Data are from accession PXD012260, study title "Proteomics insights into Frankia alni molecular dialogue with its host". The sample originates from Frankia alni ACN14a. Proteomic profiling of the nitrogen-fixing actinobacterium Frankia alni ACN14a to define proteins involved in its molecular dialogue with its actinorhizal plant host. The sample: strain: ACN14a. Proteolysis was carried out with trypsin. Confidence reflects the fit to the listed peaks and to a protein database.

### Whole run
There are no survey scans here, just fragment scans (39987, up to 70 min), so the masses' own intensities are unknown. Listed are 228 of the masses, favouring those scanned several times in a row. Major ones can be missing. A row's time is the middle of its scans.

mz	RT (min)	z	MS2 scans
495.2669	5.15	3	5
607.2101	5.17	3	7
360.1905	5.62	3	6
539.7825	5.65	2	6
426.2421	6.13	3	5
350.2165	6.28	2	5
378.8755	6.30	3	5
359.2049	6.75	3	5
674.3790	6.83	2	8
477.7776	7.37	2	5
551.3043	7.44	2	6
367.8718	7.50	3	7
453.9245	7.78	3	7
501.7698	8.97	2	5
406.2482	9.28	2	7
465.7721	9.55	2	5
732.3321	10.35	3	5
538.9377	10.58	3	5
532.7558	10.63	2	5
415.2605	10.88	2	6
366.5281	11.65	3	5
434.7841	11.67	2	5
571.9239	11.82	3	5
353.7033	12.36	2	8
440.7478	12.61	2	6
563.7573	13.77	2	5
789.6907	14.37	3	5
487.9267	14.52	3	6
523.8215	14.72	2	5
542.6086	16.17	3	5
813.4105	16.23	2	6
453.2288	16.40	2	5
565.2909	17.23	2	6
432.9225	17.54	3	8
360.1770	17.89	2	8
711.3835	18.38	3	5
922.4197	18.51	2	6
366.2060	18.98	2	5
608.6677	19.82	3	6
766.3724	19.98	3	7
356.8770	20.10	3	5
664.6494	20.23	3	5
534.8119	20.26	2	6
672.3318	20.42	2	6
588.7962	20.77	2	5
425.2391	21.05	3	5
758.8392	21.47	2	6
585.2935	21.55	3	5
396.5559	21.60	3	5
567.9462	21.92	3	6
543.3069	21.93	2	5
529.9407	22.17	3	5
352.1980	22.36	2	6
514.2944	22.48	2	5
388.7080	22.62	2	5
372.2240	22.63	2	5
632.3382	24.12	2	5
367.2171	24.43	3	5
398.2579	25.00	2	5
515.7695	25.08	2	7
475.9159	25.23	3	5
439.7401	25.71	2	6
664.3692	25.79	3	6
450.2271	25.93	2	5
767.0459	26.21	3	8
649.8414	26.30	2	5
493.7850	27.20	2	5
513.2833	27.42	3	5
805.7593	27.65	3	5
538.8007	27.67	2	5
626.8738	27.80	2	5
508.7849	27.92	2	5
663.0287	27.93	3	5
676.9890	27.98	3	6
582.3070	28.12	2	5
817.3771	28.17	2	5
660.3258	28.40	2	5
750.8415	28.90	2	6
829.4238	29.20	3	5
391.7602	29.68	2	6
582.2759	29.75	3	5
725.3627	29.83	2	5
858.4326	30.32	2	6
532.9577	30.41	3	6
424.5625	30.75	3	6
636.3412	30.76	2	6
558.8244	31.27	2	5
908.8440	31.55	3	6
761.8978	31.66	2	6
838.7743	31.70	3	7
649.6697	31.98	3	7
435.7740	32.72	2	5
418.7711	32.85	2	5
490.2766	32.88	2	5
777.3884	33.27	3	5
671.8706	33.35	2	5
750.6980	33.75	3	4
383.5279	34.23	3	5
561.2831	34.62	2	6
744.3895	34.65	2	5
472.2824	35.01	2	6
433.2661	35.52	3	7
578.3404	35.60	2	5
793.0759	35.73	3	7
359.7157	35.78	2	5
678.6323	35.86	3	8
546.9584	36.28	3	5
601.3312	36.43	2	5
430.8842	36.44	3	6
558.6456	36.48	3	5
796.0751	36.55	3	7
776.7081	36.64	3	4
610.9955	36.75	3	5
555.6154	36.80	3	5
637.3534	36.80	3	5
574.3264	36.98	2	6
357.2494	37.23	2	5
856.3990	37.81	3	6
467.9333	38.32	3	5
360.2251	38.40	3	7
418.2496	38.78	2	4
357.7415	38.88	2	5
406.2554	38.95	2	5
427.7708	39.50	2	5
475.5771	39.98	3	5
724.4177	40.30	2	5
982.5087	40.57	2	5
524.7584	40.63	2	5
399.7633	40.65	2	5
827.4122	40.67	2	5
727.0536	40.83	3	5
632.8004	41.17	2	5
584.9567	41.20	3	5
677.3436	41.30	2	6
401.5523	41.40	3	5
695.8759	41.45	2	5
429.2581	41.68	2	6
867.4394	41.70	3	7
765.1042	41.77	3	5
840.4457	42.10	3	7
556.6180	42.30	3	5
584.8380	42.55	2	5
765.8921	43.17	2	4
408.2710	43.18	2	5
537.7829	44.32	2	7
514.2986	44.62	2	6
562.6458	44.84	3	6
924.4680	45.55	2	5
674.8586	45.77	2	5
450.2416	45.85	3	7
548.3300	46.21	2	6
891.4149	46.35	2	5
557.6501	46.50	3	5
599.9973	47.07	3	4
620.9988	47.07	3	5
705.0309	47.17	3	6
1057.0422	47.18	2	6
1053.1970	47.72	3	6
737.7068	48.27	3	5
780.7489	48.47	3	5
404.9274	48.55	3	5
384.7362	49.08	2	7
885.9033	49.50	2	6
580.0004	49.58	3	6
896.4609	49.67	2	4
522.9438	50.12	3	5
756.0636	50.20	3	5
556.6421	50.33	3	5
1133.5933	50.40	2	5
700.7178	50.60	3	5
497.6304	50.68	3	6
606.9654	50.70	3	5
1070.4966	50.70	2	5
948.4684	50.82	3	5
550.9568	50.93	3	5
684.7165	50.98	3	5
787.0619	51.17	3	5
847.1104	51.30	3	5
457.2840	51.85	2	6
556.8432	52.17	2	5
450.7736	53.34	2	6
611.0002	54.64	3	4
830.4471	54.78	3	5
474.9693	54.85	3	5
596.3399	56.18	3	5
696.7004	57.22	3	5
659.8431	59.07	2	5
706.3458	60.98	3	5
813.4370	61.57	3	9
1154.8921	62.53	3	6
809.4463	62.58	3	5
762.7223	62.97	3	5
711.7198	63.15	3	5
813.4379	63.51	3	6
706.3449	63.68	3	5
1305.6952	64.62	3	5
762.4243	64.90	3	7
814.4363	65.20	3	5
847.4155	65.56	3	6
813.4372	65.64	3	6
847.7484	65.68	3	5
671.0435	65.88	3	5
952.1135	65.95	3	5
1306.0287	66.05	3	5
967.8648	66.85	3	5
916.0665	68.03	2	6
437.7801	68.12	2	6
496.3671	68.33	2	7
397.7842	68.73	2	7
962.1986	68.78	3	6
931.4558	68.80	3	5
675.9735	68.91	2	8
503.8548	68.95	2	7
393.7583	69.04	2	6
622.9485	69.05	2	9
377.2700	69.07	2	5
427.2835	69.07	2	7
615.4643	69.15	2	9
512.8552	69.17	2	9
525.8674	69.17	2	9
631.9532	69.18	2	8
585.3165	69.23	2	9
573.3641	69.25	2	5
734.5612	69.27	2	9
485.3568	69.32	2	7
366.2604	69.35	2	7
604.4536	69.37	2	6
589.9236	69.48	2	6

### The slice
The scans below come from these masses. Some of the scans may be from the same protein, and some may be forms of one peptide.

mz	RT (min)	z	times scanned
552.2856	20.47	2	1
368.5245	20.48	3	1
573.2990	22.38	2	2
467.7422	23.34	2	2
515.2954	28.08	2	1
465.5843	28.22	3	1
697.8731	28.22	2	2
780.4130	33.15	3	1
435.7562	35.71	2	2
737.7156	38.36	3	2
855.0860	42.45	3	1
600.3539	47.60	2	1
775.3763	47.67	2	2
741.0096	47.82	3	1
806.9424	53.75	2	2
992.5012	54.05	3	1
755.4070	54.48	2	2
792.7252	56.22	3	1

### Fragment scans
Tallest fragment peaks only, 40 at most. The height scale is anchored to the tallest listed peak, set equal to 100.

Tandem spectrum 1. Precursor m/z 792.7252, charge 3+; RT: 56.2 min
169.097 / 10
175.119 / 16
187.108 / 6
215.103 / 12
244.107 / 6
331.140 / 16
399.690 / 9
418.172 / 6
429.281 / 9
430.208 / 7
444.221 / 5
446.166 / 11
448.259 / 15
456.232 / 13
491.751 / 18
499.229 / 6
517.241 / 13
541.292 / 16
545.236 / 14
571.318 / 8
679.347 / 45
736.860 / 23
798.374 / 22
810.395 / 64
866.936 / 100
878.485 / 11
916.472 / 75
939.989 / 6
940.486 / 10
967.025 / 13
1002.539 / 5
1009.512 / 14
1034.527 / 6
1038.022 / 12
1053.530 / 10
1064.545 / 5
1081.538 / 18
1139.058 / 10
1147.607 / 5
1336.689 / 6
Peak annotations:
  866.94 y15 2+
  916.47 y16 2+
  810.40 y14 2+
  679.35 y12 2+
  736.86 y13 2+
  1081.54 y19 2+
  175.12 y1
  331.14 int(SGW)
  541.29 y10 2+
  448.26 y8 2+
  545.24 b5
  1009.51 y17 2+
  517.24 a5
  1038.02 y18 2+
  215.10 b2
  446.17 int(DSGW)
  878.49 y8-NH3
  1139.06 y20 2+
  169.10 int(PA)
  571.32 y5
  430.21 int(SGWV)
  187.11 a2
  244.11 int(GW)
  1064.55 y10-NH3
Ranked matches:
  VDSGWVLFDFEGEPARPVAER: 99%
Protein: Maltokinase (FRAAL5901, Q0RDE3)

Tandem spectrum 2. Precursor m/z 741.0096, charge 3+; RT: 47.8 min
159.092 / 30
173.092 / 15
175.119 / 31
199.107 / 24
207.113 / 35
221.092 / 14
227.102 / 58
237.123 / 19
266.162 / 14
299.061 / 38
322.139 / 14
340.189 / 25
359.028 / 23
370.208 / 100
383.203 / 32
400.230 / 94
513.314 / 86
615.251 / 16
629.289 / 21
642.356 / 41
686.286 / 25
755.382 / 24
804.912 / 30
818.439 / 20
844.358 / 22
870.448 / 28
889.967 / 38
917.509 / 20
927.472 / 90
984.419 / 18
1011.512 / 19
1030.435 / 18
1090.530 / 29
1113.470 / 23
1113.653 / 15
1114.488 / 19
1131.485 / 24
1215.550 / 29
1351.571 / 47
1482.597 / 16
Peak annotations:
  370.21 y7 2+
  400.23 y4
  927.47 y9
  513.31 y5
  227.10 int(PE)
  1351.57 b13
  642.36 y6
  207.11 a2
  383.20 y4-NH3
  175.12 y1
  159.09 imm. W
  1090.53 y10
  870.45 y8
  686.29 b7
  340.19 int(PEL)
  1131.49 b11
  199.11 int(PE-CO)
  1113.47 b11-H2O
  844.36 b9
  1030.44 b10
  1482.60 b14
  615.25 b6
  322.14 int(TYG)
  221.09 int(YG)
Ranked matches:
  AYGGEHAGTWTYGMPELPGAR: 99%
Protein: N-acetyl-gamma-glutamyl-phosphate reductase (argC, Q0RFA6)

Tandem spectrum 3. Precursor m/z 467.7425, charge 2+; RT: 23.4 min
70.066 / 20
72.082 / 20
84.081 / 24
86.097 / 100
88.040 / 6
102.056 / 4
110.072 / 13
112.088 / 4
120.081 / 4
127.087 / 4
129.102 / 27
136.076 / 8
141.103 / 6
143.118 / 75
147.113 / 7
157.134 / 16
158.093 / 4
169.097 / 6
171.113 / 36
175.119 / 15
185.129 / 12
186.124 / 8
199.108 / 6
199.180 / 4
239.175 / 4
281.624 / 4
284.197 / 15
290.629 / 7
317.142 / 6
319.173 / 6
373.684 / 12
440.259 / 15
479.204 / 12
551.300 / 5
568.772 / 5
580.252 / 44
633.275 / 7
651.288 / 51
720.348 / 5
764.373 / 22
Peak annotations:
  86.10 imm. L/I
  143.12 a2
  651.29 y6
  580.25 y5
  171.11 b2
  764.37 y7
  157.13 int(LA-CO)
  284.20 b3
  175.12 y1
  185.13 int(LA)
  373.68 y7-H2O 2+
  479.20 y4
  633.28 y6-H2O
  290.63 y5 2+
  319.17 y3
  317.14 y6-H2O 2+
  112.09 imm. R-NH3
  281.62 y5-H2O 2+
  158.09 y1-NH3
Ranked matches:
  GILATC(+57.02)SGR: 99%
Protein: N-acetyl-gamma-glutamyl-phosphate reductase (argC, Q0RFA6)

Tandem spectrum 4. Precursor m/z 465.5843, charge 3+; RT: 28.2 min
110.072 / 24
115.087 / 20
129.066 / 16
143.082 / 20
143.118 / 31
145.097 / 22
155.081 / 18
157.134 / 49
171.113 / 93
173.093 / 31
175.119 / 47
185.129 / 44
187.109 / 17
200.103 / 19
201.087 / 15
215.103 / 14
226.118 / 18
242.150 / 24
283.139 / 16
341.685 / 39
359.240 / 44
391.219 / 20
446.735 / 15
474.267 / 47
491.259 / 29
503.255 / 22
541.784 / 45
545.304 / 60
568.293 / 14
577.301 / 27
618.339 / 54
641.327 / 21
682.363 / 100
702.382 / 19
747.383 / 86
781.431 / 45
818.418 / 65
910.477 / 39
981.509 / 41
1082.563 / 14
Peak annotations:
  682.36 y6
  171.11 b2
  545.30 y5
  157.13 int(LA-CO)
  175.12 y1
  474.27 y4
  541.78 y10 2+
  781.43 y7
  359.24 y3
  185.13 int(LA)
  981.51 y9
  341.69 y6 2+
  910.48 y8
  173.09 int(AT)
  143.12 a2
  491.26 y9 2+
  577.30 y11 2+
  110.07 imm. H
  242.15 b3
  145.10 int(AT-CO)
  641.33 y13 2+
  391.22 y7 2+
  115.09 int(AA-CO)
  143.08 int(AA)
  200.10 int(GAA)
  155.08 int(AT-H2O)
  129.07 int(GA)
  201.09 int(AE)
  446.74 y8-H2O 2+
  568.29 y11-H2O 2+
  1082.56 y10
Ranked matches:
  LGAATAEVHADLAR: 99%
Protein: Maltokinase (FRAAL5901, Q0RDE3)

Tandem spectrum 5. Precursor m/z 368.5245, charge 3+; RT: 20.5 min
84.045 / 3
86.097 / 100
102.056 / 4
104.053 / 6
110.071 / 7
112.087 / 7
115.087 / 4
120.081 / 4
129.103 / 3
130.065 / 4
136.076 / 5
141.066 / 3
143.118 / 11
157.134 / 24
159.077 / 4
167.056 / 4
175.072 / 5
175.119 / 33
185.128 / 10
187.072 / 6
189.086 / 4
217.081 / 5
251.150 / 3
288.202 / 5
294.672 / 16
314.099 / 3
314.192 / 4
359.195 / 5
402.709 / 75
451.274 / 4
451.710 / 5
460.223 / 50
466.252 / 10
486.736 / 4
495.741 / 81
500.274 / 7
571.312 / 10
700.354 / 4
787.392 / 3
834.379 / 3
Peak annotations:
  86.10 imm. L/I
  495.74 y8 2+
  402.71 y6 2+
  460.22 y7 2+
  175.12 y1
  157.13 a2
  294.67 y4 2+
  571.31 y4-NH3
  185.13 b2
  112.09 imm. R-NH3
  500.27 y3-NH3
  187.07 int(AD)
  359.20 y5 2+
  217.08 int(SE)
  451.71 y7-NH3 2+
  314.19 y2-NH3
  102.06 imm. E
  159.08 int(AD-CO)
  189.09 int(SE-CO)
  700.35 y5-NH3
  486.74 y8-H2O 2+
  84.05 imm. E-H2O
  787.39 y6-NH3
Ranked matches:
  LADSEAWRR: 99%
Protein: N-acetyl-gamma-glutamyl-phosphate reductase (argC, Q0RFA6)

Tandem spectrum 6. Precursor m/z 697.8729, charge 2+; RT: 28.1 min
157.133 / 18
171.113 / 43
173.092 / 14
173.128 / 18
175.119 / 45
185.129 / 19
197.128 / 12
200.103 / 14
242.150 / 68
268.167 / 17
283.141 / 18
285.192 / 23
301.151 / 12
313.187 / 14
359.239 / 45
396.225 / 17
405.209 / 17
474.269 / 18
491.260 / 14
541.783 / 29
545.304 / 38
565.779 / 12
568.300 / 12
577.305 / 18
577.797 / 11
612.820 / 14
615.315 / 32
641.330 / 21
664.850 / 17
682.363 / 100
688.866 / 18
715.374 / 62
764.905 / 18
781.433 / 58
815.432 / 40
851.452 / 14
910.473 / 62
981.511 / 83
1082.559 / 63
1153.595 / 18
The same neutral mass as scan 4, in a different charge state and at about the same time. Shared peaks include that scan's y7, y8, y9, y9 2+, y10, y10 2+, y11 2+ and y13 2+.
Peak annotations:
  682.36 y6
  981.51 y9
  242.15 b3
  1082.56 y10
  910.47 y8
  781.43 y7
  359.24 y3
  175.12 y1
  171.11 b2
  545.30 y5
  541.78 y10 2+
  285.19 a4
  641.33 y13 2+
  185.13 int(LA)
  157.13 int(LA-CO)
  688.87 parent-H2O 2+
  1153.60 y11
  577.31 y11 2+
  474.27 y4
  396.23 b5-H2O
  491.26 y9 2+
  612.82 y12 2+
  200.10 int(GAA)
  173.09 int(AT)
  313.19 b4
  568.30 y11-H2O 2+
  301.15 int(GAAT)
Ranked matches:
  LGAATAEVHADLAR: 99%
Protein: Maltokinase (FRAAL5901, Q0RDE3)

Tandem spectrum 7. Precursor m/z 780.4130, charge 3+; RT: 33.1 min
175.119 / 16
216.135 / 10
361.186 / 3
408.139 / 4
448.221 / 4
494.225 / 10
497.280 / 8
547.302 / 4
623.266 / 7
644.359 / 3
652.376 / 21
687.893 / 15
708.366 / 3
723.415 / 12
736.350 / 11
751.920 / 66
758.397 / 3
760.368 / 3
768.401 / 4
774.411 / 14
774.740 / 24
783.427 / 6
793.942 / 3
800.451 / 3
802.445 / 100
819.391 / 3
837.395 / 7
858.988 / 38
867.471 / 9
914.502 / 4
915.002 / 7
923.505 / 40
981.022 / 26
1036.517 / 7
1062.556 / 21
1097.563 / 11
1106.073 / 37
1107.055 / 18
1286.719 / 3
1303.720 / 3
Peak annotations:
  802.45 y15 2+
  751.92 y14 2+
  923.51 y17 2+
  858.99 y16 2+
  1106.07 y20 2+
  981.02 y18 2+
  774.74 parent-NH3 3+
  1062.56 y19 2+
  652.38 y11 2+
  175.12 y1
  687.89 y12 2+
  774.41 parent-H2O 3+
  723.42 y13 2+
  736.35 b6
  1097.56 y20-NH3 2+
  494.23 b4
  216.14 b2
  837.40 b7
  915.00 y17-NH3 2+
  623.27 b5
  783.43 y6-NH3
  914.50 y17-H2O 2+
  408.14 int(YDE)
  547.30 y4
  1286.72 y11-NH3
  800.45 y6
  361.19 b3-H2O
  793.94 y15-NH3 2+
  1303.72 y11
  819.39 b7-H2O
Ranked matches:
  KSYDELTGAAPAVVHPRPFQR: 99%
Protein: Maltokinase (FRAAL5901, Q0RDE3)

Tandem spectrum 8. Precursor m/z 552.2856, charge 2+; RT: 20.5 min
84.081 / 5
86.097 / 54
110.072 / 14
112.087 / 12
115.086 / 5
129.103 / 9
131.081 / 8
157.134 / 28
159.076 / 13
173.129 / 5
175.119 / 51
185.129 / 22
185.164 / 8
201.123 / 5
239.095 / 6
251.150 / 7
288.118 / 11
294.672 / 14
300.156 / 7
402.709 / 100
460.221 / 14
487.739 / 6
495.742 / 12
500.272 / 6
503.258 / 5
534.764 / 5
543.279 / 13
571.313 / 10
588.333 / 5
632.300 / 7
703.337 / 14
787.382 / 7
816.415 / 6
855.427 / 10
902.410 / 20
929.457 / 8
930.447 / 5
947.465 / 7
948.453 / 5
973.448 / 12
The same neutral mass as scan 5, in a different charge state and at about the same time. Recurring here: scan 5's b2, y1, y4 2+, y6 2+, y7 2+ and y8 2+.
Peak annotations:
  402.71 y6 2+
  86.10 imm. L/I
  175.12 y1
  157.13 a2
  185.13 b2
  902.41 y7-NH3
  294.67 y4 2+
  460.22 y7 2+
  543.28 parent-H2O 2+
  973.45 y8-NH3
  495.74 y8 2+
  112.09 imm. R-NH3
  288.12 int(SEA)
  571.31 y4-NH3
  929.46 b8
  300.16 b3
  787.38 y6-NH3
  500.27 y3-NH3
  588.33 y4
Ranked matches:
  LADSEAWRR: 95%
Protein: N-acetyl-gamma-glutamyl-phosphate reductase (argC, Q0RFA6)

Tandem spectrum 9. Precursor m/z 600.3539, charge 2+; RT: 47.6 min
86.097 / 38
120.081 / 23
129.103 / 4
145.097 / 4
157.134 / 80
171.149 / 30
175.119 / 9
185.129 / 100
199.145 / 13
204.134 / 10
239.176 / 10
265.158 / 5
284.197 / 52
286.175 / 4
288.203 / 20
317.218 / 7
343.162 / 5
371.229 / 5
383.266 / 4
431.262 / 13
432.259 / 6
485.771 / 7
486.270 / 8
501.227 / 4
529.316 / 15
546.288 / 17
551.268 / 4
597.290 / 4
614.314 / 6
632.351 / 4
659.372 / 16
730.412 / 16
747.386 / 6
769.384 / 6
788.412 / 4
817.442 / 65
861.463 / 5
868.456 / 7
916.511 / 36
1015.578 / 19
Peak annotations:
  185.13 b2
  157.13 a2
  817.44 y8
  284.20 b3
  86.10 imm. L/I
  916.51 y9
  171.15 int(VV-CO)
  1015.58 y10
  546.29 y5
  659.37 y6
  730.41 y7
  431.26 y4
  199.15 int(VV)
  204.13 y2
  317.22 y3
  343.16 int(IDN)
  371.23 int(VSAI)
  129.10 y1-H2O
  286.18 int(VVS)
  383.27 b4
Ranked matches:
  AIVVSAIDNLGK: 99%
Protein: N-acetyl-gamma-glutamyl-phosphate reductase (argC, Q0RFA6)

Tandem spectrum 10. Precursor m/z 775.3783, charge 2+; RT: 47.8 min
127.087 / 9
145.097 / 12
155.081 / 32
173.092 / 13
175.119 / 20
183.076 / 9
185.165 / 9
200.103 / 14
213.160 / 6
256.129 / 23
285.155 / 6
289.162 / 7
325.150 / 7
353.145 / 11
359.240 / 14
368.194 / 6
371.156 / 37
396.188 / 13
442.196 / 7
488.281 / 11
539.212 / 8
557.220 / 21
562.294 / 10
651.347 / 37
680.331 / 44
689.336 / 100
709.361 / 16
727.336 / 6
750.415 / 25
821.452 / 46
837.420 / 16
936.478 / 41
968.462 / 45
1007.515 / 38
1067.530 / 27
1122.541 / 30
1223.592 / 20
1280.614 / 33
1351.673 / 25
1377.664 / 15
Peak annotations:
  689.34 y13 2+
  821.45 y7
  680.33 y13-H2O 2+
  936.48 y8
  1007.52 y9
  651.35 y5
  371.16 int(PGTD)
  1280.61 y12
  155.08 b2-H2O
  1122.54 y10
  750.42 y6
  256.13 int(TPG)
  557.22 int(PGTDAD)
  175.12 y1
  1223.59 y11
  1377.66 y13
  359.24 y3
  173.09 b2
  145.10 a2
  488.28 y4
  442.20 int(PGTDA)
Ranked matches:
  ATPGTDADAVYEALR: 99%
Protein: N-acetyl-gamma-glutamyl-phosphate reductase (argC, Q0RFA6)

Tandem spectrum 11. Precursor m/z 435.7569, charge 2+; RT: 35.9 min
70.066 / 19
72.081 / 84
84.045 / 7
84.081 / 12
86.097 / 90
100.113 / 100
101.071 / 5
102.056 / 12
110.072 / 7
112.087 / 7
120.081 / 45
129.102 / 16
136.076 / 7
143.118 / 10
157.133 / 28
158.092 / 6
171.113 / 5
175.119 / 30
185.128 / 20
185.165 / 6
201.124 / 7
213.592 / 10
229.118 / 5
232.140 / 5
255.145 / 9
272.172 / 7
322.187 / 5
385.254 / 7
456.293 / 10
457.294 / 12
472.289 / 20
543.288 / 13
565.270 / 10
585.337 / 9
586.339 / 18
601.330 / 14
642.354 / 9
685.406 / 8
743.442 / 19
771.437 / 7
Peak annotations:
  86.10 imm. L/I
  72.08 imm. V
  175.12 y1
  472.29 y4
  70.07 imm. P
  129.10 a2
  601.33 y5
  102.06 imm. E
  143.12 int(GL-CO)
  385.25 y3
  84.05 imm. E-H2O
  771.44 y7
  112.09 imm. R-NH3
  158.09 y1-NH3
  171.11 int(GL)
Ranked matches:
  VGLESPLR: 98%
Protein: Maltokinase (FRAAL5901, Q0RDE3)

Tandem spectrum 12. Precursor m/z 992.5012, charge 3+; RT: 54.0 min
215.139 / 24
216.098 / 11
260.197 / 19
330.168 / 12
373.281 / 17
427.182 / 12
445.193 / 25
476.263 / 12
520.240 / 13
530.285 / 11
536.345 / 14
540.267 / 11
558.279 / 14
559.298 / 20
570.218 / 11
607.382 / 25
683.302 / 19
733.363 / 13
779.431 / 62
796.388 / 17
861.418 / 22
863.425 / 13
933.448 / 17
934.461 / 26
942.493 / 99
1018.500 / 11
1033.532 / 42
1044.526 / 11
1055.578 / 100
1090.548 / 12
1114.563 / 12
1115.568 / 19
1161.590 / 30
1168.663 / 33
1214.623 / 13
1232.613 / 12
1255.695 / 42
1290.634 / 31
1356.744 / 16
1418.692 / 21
Peak annotations:
  1055.58 y9
  942.49 y8
  779.43 y7
  1255.70 y11
  1033.53 b10
  1168.66 y10
  1290.63 b13
  1161.59 b12
  934.46 b9
  445.19 b4
  607.38 y5
  215.14 b2
  1418.69 b14
  260.20 y2
  373.28 y3
  1356.74 y12
  558.28 b5
  536.35 y4
  863.43 b8
  427.18 b4-H2O
  476.26 int(PAHAV)
  1090.55 b11
  330.17 b3
  530.29 a5
  540.27 b5-H2O
  216.10 int(QS)
Ranked matches:
  TLDDLPAHAVGAEQSNTSIIYGDAYILK: 99%
Protein: Maltokinase (FRAAL5901, Q0RDE3)

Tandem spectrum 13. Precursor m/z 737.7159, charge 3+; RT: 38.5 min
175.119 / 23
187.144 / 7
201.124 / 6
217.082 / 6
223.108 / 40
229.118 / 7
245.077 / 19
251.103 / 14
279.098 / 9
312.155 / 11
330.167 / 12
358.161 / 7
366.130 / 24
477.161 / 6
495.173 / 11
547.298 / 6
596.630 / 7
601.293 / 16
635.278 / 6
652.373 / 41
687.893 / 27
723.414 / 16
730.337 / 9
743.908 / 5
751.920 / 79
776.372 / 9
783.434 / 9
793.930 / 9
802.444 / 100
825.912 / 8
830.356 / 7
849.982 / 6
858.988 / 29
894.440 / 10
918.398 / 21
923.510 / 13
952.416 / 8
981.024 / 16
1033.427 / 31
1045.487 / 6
Compared with scan 7, this peptide measures about 128.09 Da lighter. Recurring here: that scan's y11 2+, y12 2+, y13 2+, y14 2+, y15 2+, y16 2+, y17 2+ and y18 2+. Moved by the same mass: that scan's b4 to 366.13 (b3 here), b5 to 495.17 (b4 here).
Peak annotations:
  802.44 y15 2+
  751.92 y14 2+
  652.37 y11 2+
  223.11 a2
  858.99 y16 2+
  687.89 y12 2+
  366.13 b3
  175.12 y1
  245.08 int(DE)
  981.02 y18 2+
  723.41 y13 2+
  251.10 b2
  923.51 y17 2+
  495.17 b4
  793.93 y15-NH3 2+
  279.10 int(YD)
  783.43 y6-NH3
  358.16 int(DEL)
  547.30 y4
  849.98 y16-H2O 2+
  217.08 int(DE-CO)
  477.16 b4-H2O
Ranked matches:
  SYDELTGAAPAVVHPRPFQR: 99%
Protein: Maltokinase (FRAAL5901, Q0RDE3)

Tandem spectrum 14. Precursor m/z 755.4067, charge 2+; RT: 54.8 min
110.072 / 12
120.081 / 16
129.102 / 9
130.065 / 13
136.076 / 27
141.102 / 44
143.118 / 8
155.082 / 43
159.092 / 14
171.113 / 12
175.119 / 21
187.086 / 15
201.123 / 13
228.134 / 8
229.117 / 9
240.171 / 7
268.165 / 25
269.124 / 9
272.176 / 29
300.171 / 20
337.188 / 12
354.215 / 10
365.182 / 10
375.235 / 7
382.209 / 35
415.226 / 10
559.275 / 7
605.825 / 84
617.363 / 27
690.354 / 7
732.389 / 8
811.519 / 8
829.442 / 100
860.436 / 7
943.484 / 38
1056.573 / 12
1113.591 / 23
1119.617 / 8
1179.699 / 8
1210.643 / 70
Peak annotations:
  829.44 y7
  605.83 y11 2+
  1210.64 y11
  155.08 int(PG)
  943.48 y8
  382.21 int(PGLN)
  272.18 a2
  617.36 y5
  268.17 int(PGL)
  1113.59 y10
  175.12 y1
  300.17 b2
  159.09 imm. W
  201.12 int(VT)
  171.11 int(GL)
  1056.57 y9
  415.23 y7 2+
  229.12 int(DL)
  143.12 int(GL-CO)
  732.39 y6
  228.13 int(LN)
  375.24 y3
  690.35 y12-NH3 2+
Ranked matches:
  LWPGLNPDLEVTR: 99%
Protein: Maltokinase (FRAAL5901, Q0RDE3)

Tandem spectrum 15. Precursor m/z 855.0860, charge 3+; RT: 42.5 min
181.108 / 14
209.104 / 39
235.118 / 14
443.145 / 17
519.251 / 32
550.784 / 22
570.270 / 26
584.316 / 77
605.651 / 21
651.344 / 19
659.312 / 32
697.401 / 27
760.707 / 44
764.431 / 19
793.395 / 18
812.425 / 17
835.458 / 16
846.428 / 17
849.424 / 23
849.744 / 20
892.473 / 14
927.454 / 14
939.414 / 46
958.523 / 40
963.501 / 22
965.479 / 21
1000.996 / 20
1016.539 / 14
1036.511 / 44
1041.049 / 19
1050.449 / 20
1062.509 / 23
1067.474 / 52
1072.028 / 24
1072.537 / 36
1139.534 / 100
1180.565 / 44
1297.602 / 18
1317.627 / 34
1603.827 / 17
Peak annotations:
  1067.47 y10
  939.41 y9
  1036.51 y21 2+
  1180.57 y11
  760.71 y23 3+
  1072.54 y22 2+ 13C
  1317.63 y12
  659.31 y12 2+
  519.25 y5
  1072.03 y22 2+
  965.48 b19 2+
  1001.00 y20 2+
  1050.45 y10-NH3
Ranked matches:
  WPHAAATLGGNAVHIQGTFDAESGR: 90%
Protein: N-acetyl-gamma-glutamyl-phosphate reductase (argC, Q0RFA6)

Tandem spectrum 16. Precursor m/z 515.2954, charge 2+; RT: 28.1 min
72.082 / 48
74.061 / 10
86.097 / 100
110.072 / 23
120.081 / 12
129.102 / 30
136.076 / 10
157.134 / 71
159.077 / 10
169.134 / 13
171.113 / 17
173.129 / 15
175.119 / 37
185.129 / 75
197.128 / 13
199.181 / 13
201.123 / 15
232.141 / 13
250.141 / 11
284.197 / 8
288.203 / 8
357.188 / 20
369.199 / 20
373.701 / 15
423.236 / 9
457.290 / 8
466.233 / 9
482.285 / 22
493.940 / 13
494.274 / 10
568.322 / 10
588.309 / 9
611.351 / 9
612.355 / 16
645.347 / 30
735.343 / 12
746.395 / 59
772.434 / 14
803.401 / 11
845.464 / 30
Peak annotations:
  86.10 imm. L/I
  185.13 b2
  157.13 a2
  746.40 y6
  72.08 imm. V
  175.12 y1
  845.46 y7
  645.35 y5
  110.07 imm. H
  482.29 y4
  369.20 y3
  201.12 int(VT)
  373.70 y6 2+
  173.13 int(VT-CO)
  232.14 y2
  74.06 imm. T
  136.08 imm. Y
  423.24 y7 2+
  284.20 b3
Ranked matches:
  ALVTYLHGR: 99%
Protein: Maltokinase (FRAAL5901, Q0RDE3)

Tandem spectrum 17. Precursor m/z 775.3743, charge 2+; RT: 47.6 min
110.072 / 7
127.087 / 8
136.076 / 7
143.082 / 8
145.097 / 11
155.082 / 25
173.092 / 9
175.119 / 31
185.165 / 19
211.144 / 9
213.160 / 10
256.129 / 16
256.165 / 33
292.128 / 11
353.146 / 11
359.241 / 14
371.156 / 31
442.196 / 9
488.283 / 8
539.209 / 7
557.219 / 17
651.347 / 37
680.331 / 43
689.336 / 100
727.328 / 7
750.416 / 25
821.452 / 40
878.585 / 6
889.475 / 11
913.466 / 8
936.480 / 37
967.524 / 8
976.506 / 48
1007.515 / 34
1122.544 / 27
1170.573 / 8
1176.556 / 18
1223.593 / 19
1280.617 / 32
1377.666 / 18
The same precursor as scan 10 and at about the same time. The peaks in common include that scan's y7, y8, y9, y10, y11, y12, y13 and y13 2+.
Peak annotations:
  689.34 y13 2+
  680.33 y13-H2O 2+
  821.45 y7
  936.48 y8
  651.35 y5
  1007.52 y9
  1280.62 y12
  175.12 y1
  371.16 int(PGTD)
  1122.54 y10
  155.08 b2-H2O
  750.42 y6
  1223.59 y11
  1377.67 y13
  557.22 int(PGTDAD)
  256.13 int(TPG)
  359.24 y3
  145.10 a2
  173.09 b2
  442.20 int(PGTDA)
  488.28 y4
  136.08 imm. Y
Ranked matches:
  ATPGTDADAVYEALR: 90%
Protein: N-acetyl-gamma-glutamyl-phosphate reductase (argC, Q0RFA6)

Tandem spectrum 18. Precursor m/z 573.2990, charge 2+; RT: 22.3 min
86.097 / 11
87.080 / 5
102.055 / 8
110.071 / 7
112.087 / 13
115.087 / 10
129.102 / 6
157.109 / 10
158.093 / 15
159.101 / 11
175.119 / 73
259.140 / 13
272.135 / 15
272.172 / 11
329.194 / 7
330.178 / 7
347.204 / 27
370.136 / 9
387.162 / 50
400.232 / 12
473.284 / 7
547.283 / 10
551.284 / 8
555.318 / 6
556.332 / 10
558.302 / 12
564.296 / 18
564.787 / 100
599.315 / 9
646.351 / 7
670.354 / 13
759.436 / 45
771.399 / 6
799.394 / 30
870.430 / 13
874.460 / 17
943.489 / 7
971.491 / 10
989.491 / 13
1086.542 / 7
Peak annotations:
  564.79 parent-NH3 2+
  175.12 y1
  387.16 b3
  759.44 y7
  799.39 b7
  347.20 y3
  564.30 parent-H2O 2+
  874.46 y8
  272.14 b2
  158.09 y1-NH3
  259.14 y2-NH3
  670.35 b6
  112.09 imm. R-NH3
  989.49 y9
  870.43 b8
  86.10 imm. L/I
  157.11 y1-H2O
  547.28 y5
  599.32 b5
  370.14 b3-NH3
  102.06 imm. E
  646.35 y6
  330.18 y3-NH3
  329.19 y3-H2O
  771.40 a7
Ranked matches:
  RDDLVAEATR: 99%
Protein: Maltokinase (FRAAL5901, Q0RDE3)

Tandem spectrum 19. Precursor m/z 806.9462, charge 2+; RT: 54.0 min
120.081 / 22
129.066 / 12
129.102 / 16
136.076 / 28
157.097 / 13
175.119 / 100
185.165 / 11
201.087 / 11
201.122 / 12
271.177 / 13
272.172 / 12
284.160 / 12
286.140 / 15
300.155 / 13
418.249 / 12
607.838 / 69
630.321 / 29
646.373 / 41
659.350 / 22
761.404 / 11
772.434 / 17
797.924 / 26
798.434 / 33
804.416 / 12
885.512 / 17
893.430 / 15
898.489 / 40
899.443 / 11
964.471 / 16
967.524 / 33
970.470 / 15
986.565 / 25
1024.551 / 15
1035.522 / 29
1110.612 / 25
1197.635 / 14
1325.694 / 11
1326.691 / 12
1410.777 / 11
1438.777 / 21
Peak annotations:
  175.12 y1
  607.84 y11 2+
  646.37 y6
  967.52 b9
  798.43 parent-NH3 2+
  1110.61 y10-NH3
  1438.78 b14
  129.10 a2
  286.14 int(DVA)
  1197.64 y11-NH3
  271.18 y2-NH3
  157.10 b2
  300.16 int(GLE)
  129.07 int(AG)
  1326.69 y12-NH3
  1325.69 b13
  761.40 y7
  1410.78 a14
Ranked matches:
  VGLESPLRDVAGMLR: 90%
Protein: Maltokinase (FRAAL5901, Q0RDE3)

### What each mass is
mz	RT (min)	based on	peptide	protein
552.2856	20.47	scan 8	LADSEAWRR	argC
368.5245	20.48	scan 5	LADSEAWRR	argC
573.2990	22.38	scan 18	RDDLVAEATR	Maltokinase (Q0RDE3)
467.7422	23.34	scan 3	GILATC(+57.02)SGR	argC
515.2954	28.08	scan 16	ALVTYLHGR	Maltokinase (Q0RDE3)
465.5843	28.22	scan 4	LGAATAEVHADLAR	Maltokinase (Q0RDE3)
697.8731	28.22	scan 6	LGAATAEVHADLAR	Maltokinase (Q0RDE3)
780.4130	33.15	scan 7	KSYDELTGAAPAVVHPRPFQR	Maltokinase (Q0RDE3)
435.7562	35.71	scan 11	VGLESPLR	Maltokinase (Q0RDE3)
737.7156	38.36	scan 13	SYDELTGAAPAVVHPRPFQR	Maltokinase (Q0RDE3)
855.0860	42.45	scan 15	WPHAAATLGGNAVHIQGTFDAESGR	argC
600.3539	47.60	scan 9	AIVVSAIDNLGK	argC
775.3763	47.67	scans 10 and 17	ATPGTDADAVYEALR	argC
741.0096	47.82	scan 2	AYGGEHAGTWTYGMPELPGAR	argC
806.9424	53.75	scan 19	VGLESPLRDVAGMLR	Maltokinase (Q0RDE3)
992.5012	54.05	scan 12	TLDDLPAHAVGAEQSNTSIIYGDAYILK	Maltokinase (Q0RDE3)
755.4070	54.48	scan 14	LWPGLNPDLEVTR	Maltokinase (Q0RDE3)
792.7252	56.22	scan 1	VDSGWVLFDFEGEPARPVAER	Maltokinase (Q0RDE3)

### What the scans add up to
- Scans 1, 4, 6, 7, 11, 12, 13, 14, 16, 18 and 19: 10 peptides of Maltokinase (FRAAL5901, Q0RDE3). These scans cover residues 111-148, 153-165, 239-252, 266-274, 294-314 and 327-362 of its 486 residues.
- Scans 2, 3, 5, 8, 9, 10, 15 and 17: 6 peptides of N-acetyl-gamma-glutamyl-phosphate reductase (argC, Q0RFA6). These scans cover residues 97-126, 231-254 and 271-307 of its 336 residues.